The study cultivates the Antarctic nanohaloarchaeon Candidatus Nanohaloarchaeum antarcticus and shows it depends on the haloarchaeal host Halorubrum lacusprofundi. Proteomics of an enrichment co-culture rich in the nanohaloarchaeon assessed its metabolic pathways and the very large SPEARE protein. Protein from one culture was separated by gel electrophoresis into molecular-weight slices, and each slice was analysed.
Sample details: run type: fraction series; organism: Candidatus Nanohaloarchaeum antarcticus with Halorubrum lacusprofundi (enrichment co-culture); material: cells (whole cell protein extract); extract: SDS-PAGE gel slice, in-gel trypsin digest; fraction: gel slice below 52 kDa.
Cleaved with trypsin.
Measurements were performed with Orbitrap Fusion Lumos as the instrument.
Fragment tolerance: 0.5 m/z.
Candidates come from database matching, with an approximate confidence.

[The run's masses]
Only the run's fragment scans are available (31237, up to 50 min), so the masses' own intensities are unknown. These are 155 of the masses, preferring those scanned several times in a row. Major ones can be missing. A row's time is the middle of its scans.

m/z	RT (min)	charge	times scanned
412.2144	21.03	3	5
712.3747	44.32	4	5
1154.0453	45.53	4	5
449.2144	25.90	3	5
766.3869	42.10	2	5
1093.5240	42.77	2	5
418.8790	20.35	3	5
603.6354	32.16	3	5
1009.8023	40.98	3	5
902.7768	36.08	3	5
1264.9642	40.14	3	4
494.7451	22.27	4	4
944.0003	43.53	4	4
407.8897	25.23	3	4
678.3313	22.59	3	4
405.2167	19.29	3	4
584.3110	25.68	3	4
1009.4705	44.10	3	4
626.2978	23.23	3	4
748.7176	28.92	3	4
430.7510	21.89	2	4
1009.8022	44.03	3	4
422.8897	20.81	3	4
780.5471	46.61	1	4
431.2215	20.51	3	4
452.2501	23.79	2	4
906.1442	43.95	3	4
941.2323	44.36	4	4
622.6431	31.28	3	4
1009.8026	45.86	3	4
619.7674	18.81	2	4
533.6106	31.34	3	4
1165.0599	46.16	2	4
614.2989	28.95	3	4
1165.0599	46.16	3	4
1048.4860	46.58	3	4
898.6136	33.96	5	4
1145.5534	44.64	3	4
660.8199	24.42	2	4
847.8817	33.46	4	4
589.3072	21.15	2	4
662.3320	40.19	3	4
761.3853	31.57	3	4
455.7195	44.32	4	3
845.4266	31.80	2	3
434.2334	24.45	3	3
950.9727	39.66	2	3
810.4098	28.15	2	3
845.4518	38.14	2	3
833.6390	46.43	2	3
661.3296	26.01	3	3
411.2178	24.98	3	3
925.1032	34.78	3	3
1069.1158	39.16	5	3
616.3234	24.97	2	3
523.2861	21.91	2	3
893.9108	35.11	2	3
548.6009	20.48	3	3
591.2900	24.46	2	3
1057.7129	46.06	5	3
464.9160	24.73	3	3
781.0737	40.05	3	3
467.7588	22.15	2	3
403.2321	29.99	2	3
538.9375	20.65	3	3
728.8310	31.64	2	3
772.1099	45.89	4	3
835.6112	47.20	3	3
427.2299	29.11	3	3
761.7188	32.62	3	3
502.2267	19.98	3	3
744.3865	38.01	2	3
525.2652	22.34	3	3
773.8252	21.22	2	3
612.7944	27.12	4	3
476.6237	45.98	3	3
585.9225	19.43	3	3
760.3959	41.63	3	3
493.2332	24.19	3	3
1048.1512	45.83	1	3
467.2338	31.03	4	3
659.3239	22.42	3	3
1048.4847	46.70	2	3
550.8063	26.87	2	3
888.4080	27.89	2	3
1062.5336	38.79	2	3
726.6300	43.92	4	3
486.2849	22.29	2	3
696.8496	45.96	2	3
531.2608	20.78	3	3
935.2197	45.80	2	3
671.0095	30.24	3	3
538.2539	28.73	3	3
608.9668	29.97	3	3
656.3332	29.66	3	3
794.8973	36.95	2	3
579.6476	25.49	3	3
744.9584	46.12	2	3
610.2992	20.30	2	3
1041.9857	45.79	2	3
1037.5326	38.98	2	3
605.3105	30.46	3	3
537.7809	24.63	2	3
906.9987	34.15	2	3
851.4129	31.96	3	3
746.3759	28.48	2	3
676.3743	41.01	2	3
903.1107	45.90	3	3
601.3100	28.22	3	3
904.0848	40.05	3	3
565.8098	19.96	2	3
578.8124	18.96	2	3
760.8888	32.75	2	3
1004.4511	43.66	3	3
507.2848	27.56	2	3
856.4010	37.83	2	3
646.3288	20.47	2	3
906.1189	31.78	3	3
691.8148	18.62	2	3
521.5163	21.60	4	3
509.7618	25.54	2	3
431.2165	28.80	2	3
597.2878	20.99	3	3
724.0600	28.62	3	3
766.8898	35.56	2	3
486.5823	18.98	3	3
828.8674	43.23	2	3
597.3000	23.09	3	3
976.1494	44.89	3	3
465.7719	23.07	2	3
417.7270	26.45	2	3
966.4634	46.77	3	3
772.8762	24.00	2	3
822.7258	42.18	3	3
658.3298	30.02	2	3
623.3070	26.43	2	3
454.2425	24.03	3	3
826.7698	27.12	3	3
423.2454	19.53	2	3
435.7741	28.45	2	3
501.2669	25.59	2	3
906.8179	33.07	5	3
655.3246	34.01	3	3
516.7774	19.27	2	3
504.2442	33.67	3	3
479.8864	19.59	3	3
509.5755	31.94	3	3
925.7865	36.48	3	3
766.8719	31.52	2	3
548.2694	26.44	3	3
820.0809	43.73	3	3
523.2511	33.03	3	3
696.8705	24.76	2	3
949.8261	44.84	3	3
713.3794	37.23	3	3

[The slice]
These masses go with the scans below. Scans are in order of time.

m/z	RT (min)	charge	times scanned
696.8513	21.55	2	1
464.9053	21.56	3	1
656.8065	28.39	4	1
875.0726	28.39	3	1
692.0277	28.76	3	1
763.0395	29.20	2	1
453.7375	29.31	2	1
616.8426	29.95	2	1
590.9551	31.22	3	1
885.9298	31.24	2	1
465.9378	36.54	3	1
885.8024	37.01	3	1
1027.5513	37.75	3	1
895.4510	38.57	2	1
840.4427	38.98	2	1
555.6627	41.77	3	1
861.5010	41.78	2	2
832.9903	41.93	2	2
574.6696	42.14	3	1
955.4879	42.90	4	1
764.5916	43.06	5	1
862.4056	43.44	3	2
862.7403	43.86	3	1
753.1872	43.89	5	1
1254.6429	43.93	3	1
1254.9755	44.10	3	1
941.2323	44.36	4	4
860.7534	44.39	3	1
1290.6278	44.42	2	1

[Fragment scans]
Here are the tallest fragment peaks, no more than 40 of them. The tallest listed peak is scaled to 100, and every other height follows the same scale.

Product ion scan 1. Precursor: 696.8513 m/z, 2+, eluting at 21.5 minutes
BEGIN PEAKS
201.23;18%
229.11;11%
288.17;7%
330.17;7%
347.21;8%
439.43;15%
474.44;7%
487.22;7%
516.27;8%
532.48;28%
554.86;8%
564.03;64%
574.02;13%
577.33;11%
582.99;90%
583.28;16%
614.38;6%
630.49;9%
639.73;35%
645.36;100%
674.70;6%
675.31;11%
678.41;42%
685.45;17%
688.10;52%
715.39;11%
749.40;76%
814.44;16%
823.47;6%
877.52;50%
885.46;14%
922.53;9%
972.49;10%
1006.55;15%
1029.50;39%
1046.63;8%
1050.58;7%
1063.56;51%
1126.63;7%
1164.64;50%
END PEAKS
Possible peptides:
  DITGEKATTEATR: 0.99
Labelled peaks:
582.99 → y11++
749.40 → y7+
688.10 → p-H2O++
1063.56 → y10+
877.52 → y8+
1164.64 → y11+
678.41 → y6+
1029.50 → b10-NH3+
639.73 → y12++
532.48 → y10++
201.23 → a2+
1006.55 → y9+
439.43 → y8++
574.02 → y11-H2O++
229.11 → b2+
577.33 → y5+
715.39 → b7+
630.49 → y12-H2O++
516.27 → b5+
1046.63 → b10+
347.21 → y3+

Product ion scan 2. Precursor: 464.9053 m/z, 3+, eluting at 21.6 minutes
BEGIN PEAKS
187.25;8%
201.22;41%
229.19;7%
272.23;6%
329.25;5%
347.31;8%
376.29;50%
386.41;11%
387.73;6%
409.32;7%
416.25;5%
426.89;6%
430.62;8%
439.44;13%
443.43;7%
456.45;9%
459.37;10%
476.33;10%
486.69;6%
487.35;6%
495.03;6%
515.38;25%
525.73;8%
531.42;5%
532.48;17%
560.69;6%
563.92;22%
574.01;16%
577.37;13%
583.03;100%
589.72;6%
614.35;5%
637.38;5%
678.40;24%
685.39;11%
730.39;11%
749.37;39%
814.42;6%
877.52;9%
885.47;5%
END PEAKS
Same neutral mass as scan 1, in a different charge state and at about the same time. Recurring here: that scan's y3+, y5+, y6+, y7+, y8+, y8++, y10++ and y11++.
Possible peptides:
  DITGEKATTEATR: 0.99
Labelled peaks:
583.03 → y11++
201.22 → a2+
749.37 → y7+
678.40 → y6+
532.48 → y10++
574.01 → y11-H2O++
439.44 → y8++
577.37 → y5+
476.33 → y4+
877.52 → y8+
347.31 → y3+
229.19 → b2+
329.25 → y3-H2O+

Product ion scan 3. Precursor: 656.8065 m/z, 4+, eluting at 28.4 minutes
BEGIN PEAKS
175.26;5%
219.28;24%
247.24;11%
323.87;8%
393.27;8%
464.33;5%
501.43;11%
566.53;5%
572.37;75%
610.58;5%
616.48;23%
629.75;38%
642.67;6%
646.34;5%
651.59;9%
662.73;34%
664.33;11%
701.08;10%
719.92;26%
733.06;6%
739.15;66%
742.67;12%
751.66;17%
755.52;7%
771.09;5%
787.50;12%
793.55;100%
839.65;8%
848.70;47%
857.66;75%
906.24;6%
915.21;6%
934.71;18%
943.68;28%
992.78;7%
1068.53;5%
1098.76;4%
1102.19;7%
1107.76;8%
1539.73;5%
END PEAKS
Possible peptides:
  FVYGGDVGDPDAEPSRLSDAERDR with an M+1 precursor: 0.99
Labelled peaks:
857.66 → y15++
572.37 → y15+++
739.15 → y21+++
848.70 → y7+ or y15-H2O++
629.75 → y17+++
662.73 → y18+++
943.68 → y17++
719.92 → y20+++
219.28 → a2+
934.71 → y17-H2O++
751.66 → y13++
742.67 → y13-H2O++ or y13-NH3++
787.50 → y22-NH3+++ or y22-H2O+++
247.24 → b2+
501.43 → y13+++
701.08 → y19+++ or b14-H2O++
651.59 → y11++
323.87 → y5++
1107.76 → y21++
992.78 → y18++
915.21 → y16++
610.58 → y16+++
646.34 → y5+
175.26 → y1+

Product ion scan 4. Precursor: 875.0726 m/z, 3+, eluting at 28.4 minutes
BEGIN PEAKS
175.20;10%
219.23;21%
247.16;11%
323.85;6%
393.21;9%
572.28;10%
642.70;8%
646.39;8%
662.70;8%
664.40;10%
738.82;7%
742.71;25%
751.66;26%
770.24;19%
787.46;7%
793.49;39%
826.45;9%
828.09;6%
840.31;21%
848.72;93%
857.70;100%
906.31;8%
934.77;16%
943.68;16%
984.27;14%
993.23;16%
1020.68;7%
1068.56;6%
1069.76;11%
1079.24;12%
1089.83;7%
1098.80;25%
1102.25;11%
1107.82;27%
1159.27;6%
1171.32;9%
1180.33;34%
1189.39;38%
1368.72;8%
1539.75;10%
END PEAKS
Possible peptides:
  FVYGGDVGDPDAEPSRLSDAERDR: 0.90
Labelled peaks:
857.70 → y15++
848.72 → y7+ or y15-H2O++
793.49 → y22+++
1189.39 → y22++
1180.33 → y22-H2O++
1107.82 → y21++
751.66 → y13++
742.71 → y13-H2O++
1098.80 → y21-H2O++
219.23 → a2+
934.77 → y17-H2O++
993.23 → y18++
943.68 → y17++
984.27 → y18-H2O++
1079.24 → y20++
247.16 → b2+
572.28 → y15+++
175.20 → y1+
826.45 → y23+++
906.31 → y16-H2O++ or y16-NH3++
662.70 → y18+++
646.39 → y5+
738.82 → y21+++
1089.83 → b21++
323.85 → y5++

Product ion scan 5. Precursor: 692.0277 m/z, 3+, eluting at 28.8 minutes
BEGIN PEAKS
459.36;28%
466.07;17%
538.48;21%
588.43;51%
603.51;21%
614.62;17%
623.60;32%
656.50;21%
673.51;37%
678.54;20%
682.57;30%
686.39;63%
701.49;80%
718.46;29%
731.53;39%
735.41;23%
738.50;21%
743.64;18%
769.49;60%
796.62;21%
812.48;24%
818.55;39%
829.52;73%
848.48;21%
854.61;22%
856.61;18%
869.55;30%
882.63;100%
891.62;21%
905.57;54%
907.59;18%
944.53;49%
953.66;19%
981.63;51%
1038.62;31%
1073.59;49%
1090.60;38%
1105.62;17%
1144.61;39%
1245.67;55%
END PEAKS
Possible peptides:
  VRAPNYKTAEDQLEAAAAR: 0.99
Labelled peaks:
701.49 → y7+
829.52 → y8+ or b7+
686.39 → p-H2O+++
1245.67 → y12+ or b11+
588.43 → y6+
944.53 → y9+
1073.59 → y10+
1144.61 → y11+
623.60 → y12++ or b11++
459.36 → y5+
812.48 → b7-NH3+ or y8-NH3+
538.48 → b5+
678.54 → b12-H2O++ or y13-H2O++
466.07 → b8++
614.62 → b11-H2O++ or y12-H2O++

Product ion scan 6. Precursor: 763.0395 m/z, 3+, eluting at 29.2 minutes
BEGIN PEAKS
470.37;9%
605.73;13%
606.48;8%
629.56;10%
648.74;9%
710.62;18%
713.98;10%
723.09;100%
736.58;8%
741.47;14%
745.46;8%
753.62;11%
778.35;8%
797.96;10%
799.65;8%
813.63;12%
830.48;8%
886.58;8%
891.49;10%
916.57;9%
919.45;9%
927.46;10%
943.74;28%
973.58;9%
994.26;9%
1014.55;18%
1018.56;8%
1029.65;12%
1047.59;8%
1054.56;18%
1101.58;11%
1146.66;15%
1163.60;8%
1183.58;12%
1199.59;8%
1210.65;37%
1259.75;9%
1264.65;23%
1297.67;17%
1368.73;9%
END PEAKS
Possible peptides:
  GIETPYAADASPVSDATAVHGTR with an M+1 precursor: 0.99
Labelled peaks:
1210.65 → y12+
943.74 → y19++
1014.55 → y10+
1297.67 → y13+
741.47 → y7+
605.73 → y12++
813.63 → y17++
629.56 → y19+++
927.46 → y9+
1368.73 → y14+
994.26 → y20++
470.37 → y4+
778.35 → y16++
1047.59 → b22-H2O++

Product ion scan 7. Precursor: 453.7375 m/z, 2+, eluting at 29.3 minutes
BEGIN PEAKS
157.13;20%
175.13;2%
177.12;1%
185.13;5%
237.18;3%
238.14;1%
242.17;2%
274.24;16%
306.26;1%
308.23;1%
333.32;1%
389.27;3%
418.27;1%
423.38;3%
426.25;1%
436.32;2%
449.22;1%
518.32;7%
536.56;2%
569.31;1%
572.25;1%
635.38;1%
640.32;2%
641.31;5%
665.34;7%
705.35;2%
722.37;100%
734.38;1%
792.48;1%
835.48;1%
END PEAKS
Possible peptides:
  AIGFEDVR: 0.99
Labelled peaks:
722.37 → y6+
157.13 → a2+ or y1-H2O+
274.24 → y2+
665.34 → y5+
185.13 → b2+
175.13 → y1+

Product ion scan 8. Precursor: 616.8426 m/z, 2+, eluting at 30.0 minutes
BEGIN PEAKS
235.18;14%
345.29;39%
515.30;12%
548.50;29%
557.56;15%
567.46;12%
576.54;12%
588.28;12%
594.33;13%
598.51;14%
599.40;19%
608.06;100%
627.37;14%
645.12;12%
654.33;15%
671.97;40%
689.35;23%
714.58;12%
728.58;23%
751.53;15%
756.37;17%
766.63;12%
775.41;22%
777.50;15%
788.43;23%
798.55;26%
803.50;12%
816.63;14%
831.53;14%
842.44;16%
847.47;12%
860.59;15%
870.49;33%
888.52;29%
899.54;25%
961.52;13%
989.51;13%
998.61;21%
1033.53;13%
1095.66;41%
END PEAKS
Possible peptides:
  HPVTPWGIPTK: 0.98
Labelled peaks:
608.06 → p-H2O++
1095.66 → y10+
345.29 → y3+
870.49 → b8-H2O+
548.50 → y10++
888.52 → b8+
798.55 → y7+
899.54 → y8+
775.41 → b7+
998.61 → y9+
235.18 → b2+
515.30 → y5+

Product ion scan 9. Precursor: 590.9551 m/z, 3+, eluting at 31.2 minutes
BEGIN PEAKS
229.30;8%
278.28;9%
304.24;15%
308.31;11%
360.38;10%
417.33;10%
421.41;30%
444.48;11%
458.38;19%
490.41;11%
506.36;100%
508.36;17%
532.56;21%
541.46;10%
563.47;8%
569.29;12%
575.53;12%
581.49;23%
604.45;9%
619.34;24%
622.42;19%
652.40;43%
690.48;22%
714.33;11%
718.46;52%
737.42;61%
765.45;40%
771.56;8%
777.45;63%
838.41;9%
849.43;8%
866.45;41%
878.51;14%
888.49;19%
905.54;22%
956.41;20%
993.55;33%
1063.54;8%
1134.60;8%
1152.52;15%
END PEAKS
Possible peptides:
  HGILSNDEQSAIPMMK: 0.99
Labelled peaks:
506.36 → y4+
777.45 → y7+
737.42 → b7+
866.45 → b8+
421.41 → b4+
619.34 → y5+
690.48 → y6+
905.54 → y8+
622.42 → b6+
888.49 → y8-NH3+
508.36 → b5+
1152.52 → b11+
575.53 → y10++
444.48 → y8-H2O++
490.41 → b5-H2O+
308.31 → b3+
541.46 → b10++
604.45 → b6-H2O+
278.28 → y2+
1063.54 → b10-H2O+
1134.60 → b11-H2O+
849.43 → b8-NH3+

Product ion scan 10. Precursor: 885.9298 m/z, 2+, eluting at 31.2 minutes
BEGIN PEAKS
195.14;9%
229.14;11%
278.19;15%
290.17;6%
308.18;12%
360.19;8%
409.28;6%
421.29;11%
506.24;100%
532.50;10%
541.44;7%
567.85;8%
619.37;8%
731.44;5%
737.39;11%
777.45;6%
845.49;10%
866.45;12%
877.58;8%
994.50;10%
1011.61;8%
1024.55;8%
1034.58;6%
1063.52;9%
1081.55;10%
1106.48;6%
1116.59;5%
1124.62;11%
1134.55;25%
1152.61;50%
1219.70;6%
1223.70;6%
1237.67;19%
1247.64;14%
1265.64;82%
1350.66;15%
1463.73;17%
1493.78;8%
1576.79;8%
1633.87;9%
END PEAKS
The same neutral mass as scan 9, at another charge and at about the same time. Recurring here: that scan's b7+, b8+, b10++, b11+, y2+, y4+, y5+ and y7+.
Possible peptides:
  HGILSNDEQSAIPMMK: 0.99
Labelled peaks:
506.24 → y4+
1265.64 → b12+
1152.61 → b11+
1134.55 → b11-H2O+
1237.67 → a12+
1463.73 → y13+
1350.66 → y12+
278.19 → y2+
1247.64 → b12-H2O+
866.45 → b8+
308.18 → b3+
737.39 → b7+
1124.62 → a11+
421.29 → b4+
1081.55 → b10+
994.50 → b9+
1633.87 → y15+
195.14 → b2+
1063.52 → b10-H2O+
567.85 → b11-H2O++
619.37 → y5+
1576.79 → y14+
1493.78 → b14+
541.44 → b10++
409.28 → y3+
1034.58 → y9+
290.17 → b3-H2O+
777.45 → y7+

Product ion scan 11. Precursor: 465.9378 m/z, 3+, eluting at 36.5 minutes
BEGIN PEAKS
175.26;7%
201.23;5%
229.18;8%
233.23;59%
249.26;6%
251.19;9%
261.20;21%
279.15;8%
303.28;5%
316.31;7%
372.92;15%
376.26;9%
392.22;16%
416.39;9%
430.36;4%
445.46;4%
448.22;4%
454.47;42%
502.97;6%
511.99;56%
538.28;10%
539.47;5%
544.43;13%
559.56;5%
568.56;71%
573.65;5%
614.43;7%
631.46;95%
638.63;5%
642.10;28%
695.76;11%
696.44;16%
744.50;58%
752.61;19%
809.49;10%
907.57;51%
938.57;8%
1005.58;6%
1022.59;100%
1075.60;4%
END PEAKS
Possible peptides:
  LFIDYLSQLKR: 0.99
Labelled peaks:
1022.59 → y8+
631.46 → y5+
568.56 → y9++
233.23 → a2+
744.50 → y6+
511.99 → y8++
907.57 → y7+
454.47 → y7++
642.10 → y10++
261.20 → b2+
372.92 → y6++
544.43 → y4+
538.28 → b9-H2O++
416.39 → y3+
614.43 → y5-NH3+
175.26 → y1+
316.31 → y5++
1005.58 → y8-NH3+
502.97 → y8-H2O++
559.56 → y9-H2O++
303.28 → y2+
445.46 → y7-H2O++
1075.60 → b9-H2O+

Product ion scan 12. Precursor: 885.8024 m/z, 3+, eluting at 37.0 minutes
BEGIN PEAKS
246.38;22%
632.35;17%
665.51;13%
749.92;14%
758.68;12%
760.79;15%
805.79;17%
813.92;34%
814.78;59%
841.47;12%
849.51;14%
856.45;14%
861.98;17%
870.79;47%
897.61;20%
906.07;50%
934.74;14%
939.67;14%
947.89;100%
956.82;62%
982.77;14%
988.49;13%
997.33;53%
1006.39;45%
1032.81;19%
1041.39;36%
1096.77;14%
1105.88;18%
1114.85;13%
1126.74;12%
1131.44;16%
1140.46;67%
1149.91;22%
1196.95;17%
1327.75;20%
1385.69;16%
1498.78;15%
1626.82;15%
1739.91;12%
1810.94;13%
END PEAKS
Possible peptides:
  LKIGDERLSEADNGQLATVAQSILN: 0.90
Labelled peaks:
947.89 → b18-H2O++ or b18-NH3++
956.82 → b18++
997.33 → b19-H2O++
906.07 → b17++
870.79 → b16++
1006.39 → b19++
1041.39 → b20++
813.92 → b15++
246.38 → y2+
1327.75 → b12+
1032.81 → b20-H2O++
1105.88 → b21++
1196.95 → b23-H2O++
1498.78 → b14+
1626.82 → b15+
749.92 → b14++
1096.77 → b21-H2O++
1810.94 → b17+
1739.91 → b16+

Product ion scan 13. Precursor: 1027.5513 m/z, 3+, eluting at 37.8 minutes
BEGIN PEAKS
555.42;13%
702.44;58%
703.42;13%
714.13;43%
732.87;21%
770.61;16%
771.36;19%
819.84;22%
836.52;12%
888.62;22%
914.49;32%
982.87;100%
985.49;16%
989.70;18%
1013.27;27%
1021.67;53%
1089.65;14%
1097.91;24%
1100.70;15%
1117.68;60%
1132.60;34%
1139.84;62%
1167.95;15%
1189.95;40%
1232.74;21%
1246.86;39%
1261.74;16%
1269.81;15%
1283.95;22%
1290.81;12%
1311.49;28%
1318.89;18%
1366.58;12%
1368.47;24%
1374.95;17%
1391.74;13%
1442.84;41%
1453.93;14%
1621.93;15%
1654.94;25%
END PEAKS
Possible peptides:
  NTVIVEDDRIRDLVPIDQTPFEVAVAR: 0.99
Labelled peaks:
982.87 → b17++
1117.68 → y10+
1021.67 → p-H2O+++
714.13 → b12++
1442.84 → y13+
1654.94 → y15+
888.62 → y8+
819.84 → b14++ or y15-NH3++
1283.95 → b22++
1232.74 → y11+
732.87 → y19+++
771.36 → b7+ or y14++
989.70 → y9+
1374.95 → y24-H2O++
770.61 → b13++
1621.93 → b14-NH3+
1100.70 → y10-NH3+
1453.93 → b26++

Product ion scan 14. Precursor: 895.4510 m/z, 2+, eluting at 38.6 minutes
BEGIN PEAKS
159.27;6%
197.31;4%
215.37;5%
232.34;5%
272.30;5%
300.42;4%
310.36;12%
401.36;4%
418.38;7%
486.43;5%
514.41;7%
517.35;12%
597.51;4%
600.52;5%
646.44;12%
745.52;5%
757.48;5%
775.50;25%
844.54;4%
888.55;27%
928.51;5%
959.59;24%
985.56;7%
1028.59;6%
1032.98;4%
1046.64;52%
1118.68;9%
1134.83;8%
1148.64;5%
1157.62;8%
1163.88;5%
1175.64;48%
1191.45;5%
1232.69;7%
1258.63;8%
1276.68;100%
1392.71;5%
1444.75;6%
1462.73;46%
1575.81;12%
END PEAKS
Possible peptides: no confident match

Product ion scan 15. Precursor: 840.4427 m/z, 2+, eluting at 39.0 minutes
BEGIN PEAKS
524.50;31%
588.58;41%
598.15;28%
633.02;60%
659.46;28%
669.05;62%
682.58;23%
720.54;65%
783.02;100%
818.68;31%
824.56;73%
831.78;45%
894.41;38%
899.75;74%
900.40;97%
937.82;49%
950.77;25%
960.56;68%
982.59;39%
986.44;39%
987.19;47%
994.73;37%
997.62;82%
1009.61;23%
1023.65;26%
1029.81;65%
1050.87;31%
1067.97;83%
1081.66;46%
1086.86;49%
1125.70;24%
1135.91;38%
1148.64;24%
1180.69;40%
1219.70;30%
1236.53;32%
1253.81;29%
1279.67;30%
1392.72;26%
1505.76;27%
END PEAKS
Possible peptides:
  DIDRVVFDSTMLLR: 0.99
Labelled peaks:
783.02 → y13++
960.56 → b8+
720.54 → y6+
669.05 → y11++
1081.66 → y9+
831.78 → p-H2O++
1180.69 → y10+
982.59 → y8+
524.50 → b9++
1279.67 → b11+
1505.76 → b13+
1392.72 → b12+
1148.64 → b10+

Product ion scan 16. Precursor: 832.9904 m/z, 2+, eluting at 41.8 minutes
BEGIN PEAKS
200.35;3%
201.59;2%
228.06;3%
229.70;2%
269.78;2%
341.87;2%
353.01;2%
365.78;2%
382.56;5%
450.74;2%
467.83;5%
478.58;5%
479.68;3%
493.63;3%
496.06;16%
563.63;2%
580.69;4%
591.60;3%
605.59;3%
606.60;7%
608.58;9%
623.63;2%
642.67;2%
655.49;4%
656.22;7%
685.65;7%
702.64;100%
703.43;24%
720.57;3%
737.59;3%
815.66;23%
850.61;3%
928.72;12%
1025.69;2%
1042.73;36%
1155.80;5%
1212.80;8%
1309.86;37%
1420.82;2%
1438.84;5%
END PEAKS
Possible peptides:
  LLEPGINLIPPFVSR: 0.99
Labelled peaks:
702.64 → y6+
1309.86 → y12+
1042.73 → y9+
815.66 → y7+
928.72 → y8+
1212.80 → y11+
1155.80 → y10+
1438.84 → y13+
655.49 → y12++
850.61 → b8+
737.59 → b7+
720.57 → b7-NH3+
623.63 → b6+
1420.82 → y13-H2O+
1025.69 → y9-NH3+

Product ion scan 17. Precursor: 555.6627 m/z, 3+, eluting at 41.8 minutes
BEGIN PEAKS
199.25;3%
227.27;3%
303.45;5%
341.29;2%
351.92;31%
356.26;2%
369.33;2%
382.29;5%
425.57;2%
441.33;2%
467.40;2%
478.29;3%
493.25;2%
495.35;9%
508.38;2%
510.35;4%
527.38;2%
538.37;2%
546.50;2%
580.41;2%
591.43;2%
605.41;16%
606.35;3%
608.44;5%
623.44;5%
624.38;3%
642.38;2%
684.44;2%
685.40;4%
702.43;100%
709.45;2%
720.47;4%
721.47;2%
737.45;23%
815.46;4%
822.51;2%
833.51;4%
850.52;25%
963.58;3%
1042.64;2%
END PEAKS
The same neutral mass as scan 16, in a different charge state and at about the same time. Recurring here: that scan's b6+, b7+, b8+, y6+ and y7+.
Possible peptides:
  LLEPGINLIPPFVSR: 0.99
Labelled peaks:
702.43 → y6+
351.92 → y6++
850.52 → b8+
737.45 → b7+
605.41 → y5+
623.44 → b6+
685.40 → y6-NH3+
815.46 → y7+
833.51 → b8-NH3+
510.35 → b5+
606.35 → y5+ iso1
963.58 → b9+
199.25 → a2+
227.27 → b2+
508.38 → y4+
684.44 → y6-H2O+
356.26 → b3+

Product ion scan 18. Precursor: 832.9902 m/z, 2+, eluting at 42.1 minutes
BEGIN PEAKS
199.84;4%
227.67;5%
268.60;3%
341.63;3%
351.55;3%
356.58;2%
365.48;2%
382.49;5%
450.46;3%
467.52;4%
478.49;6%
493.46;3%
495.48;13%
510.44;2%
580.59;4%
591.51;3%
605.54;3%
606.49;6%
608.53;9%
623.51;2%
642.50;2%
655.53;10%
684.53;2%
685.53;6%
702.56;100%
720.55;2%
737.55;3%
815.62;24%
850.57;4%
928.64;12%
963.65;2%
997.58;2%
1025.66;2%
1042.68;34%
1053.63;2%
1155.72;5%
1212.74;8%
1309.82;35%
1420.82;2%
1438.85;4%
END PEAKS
The same precursor as scan 16 and at about the same time. The peaks in common include scan 16's y7+, y8+, y9+, y10+, y11+, y12+, y12++ and y13+.
Possible peptides:
  LLEPGINLIPPFVSR: 0.99
Labelled peaks:
702.56 → y6+
1309.82 → y12+
1042.68 → y9+
815.62 → y7+
928.64 → y8+
655.53 → y12++
1212.74 → y11+
685.53 → y6-NH3+
1155.72 → y10+
1438.85 → y13+
850.57 → b8+
737.55 → b7+
720.55 → b7-NH3+
623.51 → b6+
963.65 → b9+
1420.82 → y13-H2O+
684.53 → y6-H2O+
1025.66 → y9-NH3+
510.44 → b5+

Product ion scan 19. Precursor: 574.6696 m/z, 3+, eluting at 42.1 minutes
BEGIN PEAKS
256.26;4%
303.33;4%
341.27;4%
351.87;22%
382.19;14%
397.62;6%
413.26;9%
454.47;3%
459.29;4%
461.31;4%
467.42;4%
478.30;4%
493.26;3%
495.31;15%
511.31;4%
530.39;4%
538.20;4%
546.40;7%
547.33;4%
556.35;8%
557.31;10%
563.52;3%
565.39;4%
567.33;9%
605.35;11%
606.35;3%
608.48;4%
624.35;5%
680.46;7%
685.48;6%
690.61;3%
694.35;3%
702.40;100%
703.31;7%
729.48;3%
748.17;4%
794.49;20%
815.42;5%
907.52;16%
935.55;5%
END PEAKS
Against scan 17, the neutral mass is about 57.02 Da heavier. Recurring here: scan 17's y5+, y6+, y6++ and y7+. Moved by the same mass: that scan's b3+ to 413.26, b5+ to 567.33, b6+ to 680.46, b7+ to 794.49, b8+ to 907.52.
Possible peptides:
  [Carbamidomethyl]-LLEPGINLIPPFVSR: 0.65
  LLE[Carbamidomethyl]PGINLIPPFVSR: 0.10
Labelled peaks for the leading candidate:
702.40 → y6+
351.87 → y6++
794.49 → b7+
907.52 → b8+
605.35 → y5+
413.26 → b3+
567.33 → b5+
703.31 → y6+ iso1
680.46 → b6+
815.42 → y7+
256.26 → a2+
606.35 → y5+ iso1
454.47 → b8++

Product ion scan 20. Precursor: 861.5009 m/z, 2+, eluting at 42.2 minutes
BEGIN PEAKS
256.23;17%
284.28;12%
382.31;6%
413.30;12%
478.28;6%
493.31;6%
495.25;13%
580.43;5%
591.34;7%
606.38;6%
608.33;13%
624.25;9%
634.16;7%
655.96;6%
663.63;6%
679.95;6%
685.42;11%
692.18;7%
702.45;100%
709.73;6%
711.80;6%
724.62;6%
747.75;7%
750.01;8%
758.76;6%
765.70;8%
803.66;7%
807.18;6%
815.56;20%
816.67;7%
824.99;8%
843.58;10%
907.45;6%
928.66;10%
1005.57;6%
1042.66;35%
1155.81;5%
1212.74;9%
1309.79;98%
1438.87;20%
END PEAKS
Against scan 17, the neutral mass is about 57.02 Da heavier. Recurring here: scan 17's y6+ and y7+. Moved by the same mass: scan 17's b2+ to 284.28, b3+ to 413.30, b8+ to 907.45.
Possible peptides:
  [Carbamidomethyl]-LLEPGINLIPPFVSR: 0.70
Labelled peaks:
702.45 → y6+
1309.79 → y12+
1042.66 → y9+
815.56 → y7+
1438.87 → y13+
256.23 → a2+
413.30 → b3+
284.28 → b2+
685.42 → y6-NH3+
928.66 → y8+
1212.74 → y11+
816.67 → y7+ iso1
493.31 → b4-NH3+
907.45 → b8+
1155.81 → y10+

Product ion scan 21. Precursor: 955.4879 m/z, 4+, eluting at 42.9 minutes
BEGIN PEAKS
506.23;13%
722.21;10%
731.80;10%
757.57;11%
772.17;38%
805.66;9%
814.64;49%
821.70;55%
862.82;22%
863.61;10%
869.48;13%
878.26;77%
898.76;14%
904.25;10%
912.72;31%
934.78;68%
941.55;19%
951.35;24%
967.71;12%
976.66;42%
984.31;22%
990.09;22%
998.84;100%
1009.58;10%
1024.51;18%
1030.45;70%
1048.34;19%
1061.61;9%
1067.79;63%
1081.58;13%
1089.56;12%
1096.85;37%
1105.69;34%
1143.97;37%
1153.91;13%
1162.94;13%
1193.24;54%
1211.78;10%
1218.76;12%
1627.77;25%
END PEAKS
Possible peptides:
  [Carbamidomethyl]-DAFDIIHERTEENPVQILVTAVENAAPREETVR: 0.10
  DAFD[Carbamidomethyl]IIHERTEENPVQILVTAVENAAPREETVR: 0.10
  D[Carbamidomethyl]AFDIIHERTEENPVQILVTAVENAAPREETVR: 0.10
Labelled peaks for the leading candidate:
998.84 → y18++
878.26 → y16++
934.78 → y17++
1067.79 → y28+++
821.70 → y15++
814.64 → b13++
976.66 → b16++
772.17 → y14++
1143.97 → y30+++
1096.85 → y20++
1105.69 → y29+++
912.72 → b15++
1627.77 → b13+
951.35 → p-H2O++++
862.82 → b14++
984.31 → y26+++
1048.34 → y19++
941.55 → y25+++
506.23 → b4+
1153.91 → y21++
967.71 → b16-H2O++
1089.56 → b18++
757.57 → b12++
731.80 → y20+++

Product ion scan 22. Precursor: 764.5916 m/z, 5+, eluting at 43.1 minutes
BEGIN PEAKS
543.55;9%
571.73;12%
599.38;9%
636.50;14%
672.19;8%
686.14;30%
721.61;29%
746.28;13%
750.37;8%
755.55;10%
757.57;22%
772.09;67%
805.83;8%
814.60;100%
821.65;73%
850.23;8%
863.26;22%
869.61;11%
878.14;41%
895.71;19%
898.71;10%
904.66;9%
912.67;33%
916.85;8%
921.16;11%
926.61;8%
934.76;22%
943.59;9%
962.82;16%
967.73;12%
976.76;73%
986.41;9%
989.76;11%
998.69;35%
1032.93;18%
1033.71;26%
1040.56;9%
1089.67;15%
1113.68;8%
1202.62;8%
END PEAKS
Possible peptides:
  DAFDIIHERTEE[Carbamidomethyl]NPVQILVTAVENAAPREETVR: 0.10
  DAFDIIHERTE[Carbamidomethyl]ENPVQILVTAVENAAPREETVR: 0.10
  DAFDIIH[Carbamidomethyl]ERTEENPVQILVTAVENAAPREETVR: 0.05
Labelled peaks for the leading candidate:
814.60 → b13++
976.76 → b16++
821.65 → y15++
772.09 → y14++
878.14 → y16++
998.69 → y18++
912.67 → b15++
686.14 → y12++
721.61 → y13++
757.57 → b12++
934.76 → y17++
1032.93 → b17++
1089.67 → b18++
636.50 → y11++
850.23 → b22+++

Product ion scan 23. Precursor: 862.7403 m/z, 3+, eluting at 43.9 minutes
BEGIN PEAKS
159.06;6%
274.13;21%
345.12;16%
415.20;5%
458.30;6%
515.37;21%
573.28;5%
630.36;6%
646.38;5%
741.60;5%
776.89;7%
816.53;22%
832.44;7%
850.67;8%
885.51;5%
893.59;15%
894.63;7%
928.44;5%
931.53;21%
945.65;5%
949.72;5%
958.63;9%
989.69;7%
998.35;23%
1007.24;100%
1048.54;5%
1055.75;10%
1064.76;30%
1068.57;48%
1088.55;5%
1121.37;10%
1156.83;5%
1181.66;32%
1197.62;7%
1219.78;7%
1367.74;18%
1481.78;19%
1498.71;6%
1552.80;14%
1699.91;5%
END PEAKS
Possible peptides:
  SADALDPESFANWLHDWDGAIVR with an M+1 precursor: 0.99
Labelled peaks:
1007.24 → y17++
1068.57 → y9+
1181.66 → y10+
1064.76 → y18++ or b19++
998.35 → y17-H2O++ or y17-NH3++
816.53 → y7+
931.53 → y8+
274.13 → b3+ or y2+
515.37 → y5+
1481.78 → y12+
1367.74 → y11+
345.12 → b4+
1552.80 → y13+
1121.37 → y19++
1055.75 → y18-H2O++ or b19-H2O++
958.63 → y16++
850.67 → y14++
776.89 → y13++
630.36 → y6+
949.72 → y16-H2O++
741.60 → y12++
1699.91 → y14+
573.28 → b6+

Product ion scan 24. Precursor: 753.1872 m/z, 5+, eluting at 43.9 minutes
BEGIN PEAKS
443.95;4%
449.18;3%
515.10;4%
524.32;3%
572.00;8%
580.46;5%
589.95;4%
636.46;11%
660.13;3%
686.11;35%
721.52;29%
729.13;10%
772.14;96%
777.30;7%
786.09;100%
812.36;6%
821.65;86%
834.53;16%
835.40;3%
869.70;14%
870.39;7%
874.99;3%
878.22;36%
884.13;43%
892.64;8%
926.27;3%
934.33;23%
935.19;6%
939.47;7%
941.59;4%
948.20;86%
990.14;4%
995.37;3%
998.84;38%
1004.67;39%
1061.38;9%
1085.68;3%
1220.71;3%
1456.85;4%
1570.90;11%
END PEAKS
Possible peptides:
  DAFDIIHERTEENPVQILVTAVENAAPREETVR: 0.99
Labelled peaks:
786.09 → b13++
772.14 → y14++
821.65 → y15++
948.20 → b16++
884.13 → b15++
1004.67 → b17++
998.84 → y18++
878.22 → y16++
686.11 → y12++
721.52 → y13++
934.33 → y17++
834.53 → b14++
636.46 → y11++
1570.90 → b13+
729.13 → b12++
1061.38 → b18++
572.00 → y10++
812.36 → b7+
941.59 → b8+
1456.85 → b12+
515.10 → y9++
443.95 → y7++
449.18 → b4+

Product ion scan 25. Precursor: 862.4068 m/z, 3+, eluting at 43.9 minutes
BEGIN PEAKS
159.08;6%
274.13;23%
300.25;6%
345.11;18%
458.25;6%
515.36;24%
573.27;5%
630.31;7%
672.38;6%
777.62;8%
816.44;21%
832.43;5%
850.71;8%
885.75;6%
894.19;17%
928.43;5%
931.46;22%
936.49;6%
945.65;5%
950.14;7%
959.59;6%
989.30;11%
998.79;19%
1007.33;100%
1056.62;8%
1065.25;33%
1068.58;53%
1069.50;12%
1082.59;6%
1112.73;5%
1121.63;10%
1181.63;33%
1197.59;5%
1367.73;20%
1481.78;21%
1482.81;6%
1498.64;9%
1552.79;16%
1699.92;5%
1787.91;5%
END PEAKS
Possible peptides:
  SADALDPESFANWLHDWDGAIVR: 0.99
Labelled peaks:
1007.33 → y17++
1068.58 → y9+
1181.63 → y10+
515.36 → y5+
274.13 → b3+ or y2+
931.46 → y8+
816.44 → y7+
1481.78 → y12+
1367.73 → y11+
998.79 → y17-NH3++
345.11 → b4+
894.19 → y15++
1552.79 → y13+
1069.50 → y9+ iso1
850.71 → y14++
630.31 → y6+
1482.81 → y12+ iso1
1699.92 → y14+
573.27 → b6+

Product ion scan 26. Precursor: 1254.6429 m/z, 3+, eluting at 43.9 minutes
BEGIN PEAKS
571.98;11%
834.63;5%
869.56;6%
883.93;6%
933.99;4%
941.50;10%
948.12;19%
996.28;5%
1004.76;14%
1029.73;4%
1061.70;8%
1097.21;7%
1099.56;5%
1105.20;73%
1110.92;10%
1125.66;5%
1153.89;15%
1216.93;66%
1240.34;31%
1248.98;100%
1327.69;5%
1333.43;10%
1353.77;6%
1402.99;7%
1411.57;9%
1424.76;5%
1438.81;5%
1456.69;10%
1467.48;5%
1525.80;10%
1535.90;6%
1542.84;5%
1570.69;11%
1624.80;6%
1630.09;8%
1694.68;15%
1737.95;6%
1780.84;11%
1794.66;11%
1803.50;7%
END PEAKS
Same neutral mass as scan 24, in a different charge state and at about the same time. The peaks in common include that scan's b8+, b12+, b13+, b14++, b15++, b16++, b17++ and y10++.
Possible peptides:
  DAFDIIHERTEENPVQILVTAVENAAPREETVR: 0.99
Labelled peaks:
1248.98 → p-H2O+++
1105.20 → y29+++
948.12 → b16++
1153.89 → y21++
1694.68 → b30++
1004.76 → b17++
1794.66 → b32++
571.98 → y10++
1570.69 → b13+
1456.69 → b12+
1525.80 → y14-NH3+
1333.43 → y24++
941.50 → b8+
1110.92 → b19++
1411.57 → y25++
1630.09 → b29++
1624.80 → y15-NH3+
1737.95 → y16-NH3+
883.93 → b15++
1353.77 → y12-NH3+
1327.69 → b11+
834.63 → b14++
1542.84 → y14+
1125.66 → y10-NH3+
1424.76 → y13-NH3+

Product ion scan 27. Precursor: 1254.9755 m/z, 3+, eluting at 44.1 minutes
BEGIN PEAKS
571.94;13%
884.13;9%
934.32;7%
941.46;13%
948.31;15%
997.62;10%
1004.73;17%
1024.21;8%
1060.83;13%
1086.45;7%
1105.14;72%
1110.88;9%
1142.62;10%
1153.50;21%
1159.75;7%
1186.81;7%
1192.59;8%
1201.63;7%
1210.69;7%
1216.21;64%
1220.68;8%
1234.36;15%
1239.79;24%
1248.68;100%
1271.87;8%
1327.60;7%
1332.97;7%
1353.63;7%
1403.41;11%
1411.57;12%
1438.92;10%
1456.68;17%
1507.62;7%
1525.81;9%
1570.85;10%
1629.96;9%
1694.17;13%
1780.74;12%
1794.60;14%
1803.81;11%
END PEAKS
Possible peptides:
  DAFDIIHERTEENPVQILVTAVENAAPREETVR with an M+1 precursor: 0.99
Labelled peaks:
1248.68 → p-H2O+++
1105.14 → y29+++
1216.21 → y32+++
1153.50 → y21++
1004.73 → b17++
1456.68 → b12+
948.31 → b16++
1794.60 → b32++
1060.83 → b18++
571.94 → y10++
941.46 → b8+
1694.17 → b30++
1411.57 → y25++
1403.41 → b25++
1570.85 → b13+
1438.92 → b26++
1142.62 → y10+
1629.96 → b29++
1525.81 → y14-NH3+
1110.88 → b19++
884.13 → b15++
1271.87 → y11+
1332.97 → y24++
934.32 → y17++
1353.63 → y12-NH3+
1186.81 → y31-H2O+++
1327.60 → b11+

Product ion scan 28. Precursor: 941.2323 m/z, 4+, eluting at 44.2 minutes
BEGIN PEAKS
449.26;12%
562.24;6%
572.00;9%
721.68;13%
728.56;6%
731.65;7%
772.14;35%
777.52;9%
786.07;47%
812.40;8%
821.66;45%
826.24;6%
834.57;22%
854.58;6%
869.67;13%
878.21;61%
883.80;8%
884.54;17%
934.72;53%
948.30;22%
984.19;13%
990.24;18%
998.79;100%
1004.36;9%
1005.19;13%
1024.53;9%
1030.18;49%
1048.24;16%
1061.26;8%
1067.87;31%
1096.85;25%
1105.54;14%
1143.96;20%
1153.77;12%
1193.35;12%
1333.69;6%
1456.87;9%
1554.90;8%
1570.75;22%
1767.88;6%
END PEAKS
The same neutral mass as scan 24, at another charge and at about the same time. The peaks in common include that scan's b18++, y10++, y13++, y14++, y15++, y16++, y17++ and y18++.
Possible peptides:
  DAFDIIHERTEENPVQILVTAVENAAPREETVR: 0.99
Labelled peaks:
998.79 → y18++
878.21 → y16++
934.72 → y17++
1030.18 → y27+++
786.07 → b13++
821.66 → y15++
772.14 → y14++
1067.87 → y28+++
1096.85 → y20++
834.57 → b14++
948.30 → b16++
1570.75 → b13+
1143.96 → y30+++
1048.24 → y19++
1105.54 → y29+++
984.19 → y26+++
721.68 → y13++
1153.77 → y21++
449.26 → b4+
572.00 → y10++
1456.87 → b12+
1004.36 → b17++
812.40 → b7+
1061.26 → b18++
731.65 → y20+++
562.24 → b5+
1333.69 → y24++

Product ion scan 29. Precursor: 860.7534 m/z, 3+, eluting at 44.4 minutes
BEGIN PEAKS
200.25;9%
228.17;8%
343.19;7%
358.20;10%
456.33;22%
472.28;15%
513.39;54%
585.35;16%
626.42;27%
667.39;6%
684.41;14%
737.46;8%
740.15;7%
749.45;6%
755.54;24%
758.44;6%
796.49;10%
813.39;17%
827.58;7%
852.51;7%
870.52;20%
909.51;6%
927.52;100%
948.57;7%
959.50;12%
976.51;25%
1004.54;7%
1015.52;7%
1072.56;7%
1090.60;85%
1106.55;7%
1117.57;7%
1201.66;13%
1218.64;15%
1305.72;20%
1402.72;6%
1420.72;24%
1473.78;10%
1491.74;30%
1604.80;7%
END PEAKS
Possible peptides:
  NLDELVEYIADSQYGDELGPALR: 0.99
Labelled peaks:
927.52 → y9+
1090.60 → y10+
513.39 → y5+
1491.74 → y14+
626.42 → y6+
976.51 → b8+
755.54 → y7+
1420.72 → y13+
456.33 → y4+
870.52 → y8+
1305.72 → y12+
813.39 → b7+
585.35 → b5+
472.28 → b4+
1218.64 → y11+
684.41 → b6+
1201.66 → y11-NH3+
959.50 → b8-NH3+
796.49 → b7-NH3+
1473.78 → y14-H2O+ or b13-NH3+
200.25 → a2+
228.17 → b2+
1604.80 → y15+
852.51 → y8-H2O+
948.57 → a8+
827.58 → b14++
343.19 → b3+
909.51 → y9-H2O+
1402.72 → y13-H2O+
667.39 → b6-NH3+

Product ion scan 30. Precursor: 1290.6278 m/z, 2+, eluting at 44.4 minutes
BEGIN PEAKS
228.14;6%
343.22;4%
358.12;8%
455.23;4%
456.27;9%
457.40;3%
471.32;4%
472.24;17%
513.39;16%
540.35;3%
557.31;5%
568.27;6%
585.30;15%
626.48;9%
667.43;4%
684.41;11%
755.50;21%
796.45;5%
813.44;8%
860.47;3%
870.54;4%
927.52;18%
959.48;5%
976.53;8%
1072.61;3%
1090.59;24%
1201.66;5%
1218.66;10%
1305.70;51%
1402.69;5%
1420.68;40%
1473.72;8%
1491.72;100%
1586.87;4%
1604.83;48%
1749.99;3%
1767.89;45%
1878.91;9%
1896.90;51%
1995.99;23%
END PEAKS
The same neutral mass as scan 29, at another charge and at about the same time. Recurring here: scan 29's y8+, y9+, y10+, y11+, y12+, y13+, y14+ and y15+.
Possible peptides:
  NLDELVEYIADSQYGDELGPALR: 0.99
Labelled peaks:
1491.72 → y14+
1305.70 → y12+
1896.90 → y17+
1604.83 → y15+
1767.89 → y16+
1420.68 → y13+
1090.59 → y10+
1995.99 → y18+
755.50 → y7+
927.52 → y9+
472.24 → b4+
513.39 → y5+
585.30 → b5+
684.41 → b6+
1218.66 → y11+
1878.91 → y17-H2O+
456.27 → y4+
626.48 → y6+
976.53 → b8+
813.44 → b7+
568.27 → b5-NH3+
228.14 → b2+
1402.69 → y13-H2O+
557.31 → a5+
796.45 → b7-NH3+
959.48 → b8-NH3+
1201.66 → y11-NH3+
667.43 → b6-NH3+
343.22 → b3+
1586.87 → y15-H2O+
455.23 → b4-NH3+
870.54 → y8+
1749.99 → y16-H2O+
457.40 → y4+ iso1

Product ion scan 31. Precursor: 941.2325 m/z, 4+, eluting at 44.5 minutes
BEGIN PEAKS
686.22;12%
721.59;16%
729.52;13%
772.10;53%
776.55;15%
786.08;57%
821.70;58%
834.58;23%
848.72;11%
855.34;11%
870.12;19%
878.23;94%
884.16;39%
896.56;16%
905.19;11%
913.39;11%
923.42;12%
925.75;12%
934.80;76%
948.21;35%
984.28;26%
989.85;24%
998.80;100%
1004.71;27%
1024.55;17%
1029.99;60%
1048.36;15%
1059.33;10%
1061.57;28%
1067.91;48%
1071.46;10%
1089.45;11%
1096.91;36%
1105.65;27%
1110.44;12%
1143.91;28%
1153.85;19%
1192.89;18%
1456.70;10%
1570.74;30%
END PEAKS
The same precursor as scan 28 and at about the same time. The peaks in common include scan 28's y19++, y20++, y21++, y26+++, y27+++, y28+++, y29+++ and y30+++.
Possible peptides:
  DAFDIIHERTEENPVQILVTAVENAAPREETVR: 0.99
Labelled peaks:
998.80 → y18++
878.23 → y16++
934.80 → y17++
1029.99 → y27+++
821.70 → y15++
786.08 → b13++
772.10 → y14++
1067.91 → y28+++
884.16 → b15++
1096.91 → y20++
948.21 → b16++
1570.74 → b13+
1143.91 → y30+++
1105.65 → y29+++
1004.71 → b17++
984.28 → y26+++
834.58 → b14++
1153.85 → y21++
1192.89 → y31+++
721.59 → y13++
1048.36 → y19++
925.75 → y17-H2O++
923.42 → b8-H2O+
1110.44 → b19++
913.39 → a8+
1456.70 → b12+

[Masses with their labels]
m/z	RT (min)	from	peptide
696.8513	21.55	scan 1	DITGEKATTEATR
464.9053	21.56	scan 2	DITGEKATTEATR
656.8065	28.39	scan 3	FVYGGDVGDPDAEPSRLSDAERDR with an M+1 precursor
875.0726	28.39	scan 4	FVYGGDVGDPDAEPSRLSDAERDR
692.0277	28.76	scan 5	VRAPNYKTAEDQLEAAAAR
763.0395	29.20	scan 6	GIETPYAADASPVSDATAVHGTR with an M+1 precursor
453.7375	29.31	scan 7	AIGFEDVR
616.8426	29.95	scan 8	HPVTPWGIPTK
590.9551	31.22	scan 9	HGILSNDEQSAIPMMK
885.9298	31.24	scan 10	HGILSNDEQSAIPMMK
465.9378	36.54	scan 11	LFIDYLSQLKR
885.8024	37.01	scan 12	LKIGDERLSEADNGQLATVAQSILN
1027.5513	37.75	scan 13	NTVIVEDDRIRDLVPIDQTPFEVAVAR
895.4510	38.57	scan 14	no label
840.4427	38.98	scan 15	DIDRVVFDSTMLLR
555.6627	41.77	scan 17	LLEPGINLIPPFVSR
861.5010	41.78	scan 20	[Carbamidomethyl]-LLEPGINLIPPFVSR (uncertain)
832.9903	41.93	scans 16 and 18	LLEPGINLIPPFVSR
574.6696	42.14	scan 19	[Carbamidomethyl]-LLEPGINLIPPFVSR (uncertain)
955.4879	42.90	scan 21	[Carbamidomethyl]-DAFDIIHERTEENPVQILVTAVENAAPREETVR (only a guess)
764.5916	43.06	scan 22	DAFDIIHERTEE[Carbamidomethyl]NPVQILVTAVENAAPREETVR (only a guess)
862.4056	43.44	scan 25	SADALDPESFANWLHDWDGAIVR
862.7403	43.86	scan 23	SADALDPESFANWLHDWDGAIVR with an M+1 precursor
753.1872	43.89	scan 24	DAFDIIHERTEENPVQILVTAVENAAPREETVR
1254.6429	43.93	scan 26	DAFDIIHERTEENPVQILVTAVENAAPREETVR
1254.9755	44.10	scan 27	DAFDIIHERTEENPVQILVTAVENAAPREETVR with an M+1 precursor
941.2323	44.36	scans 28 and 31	DAFDIIHERTEENPVQILVTAVENAAPREETVR
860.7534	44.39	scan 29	NLDELVEYIADSQYGDELGPALR
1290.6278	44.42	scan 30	NLDELVEYIADSQYGDELGPALR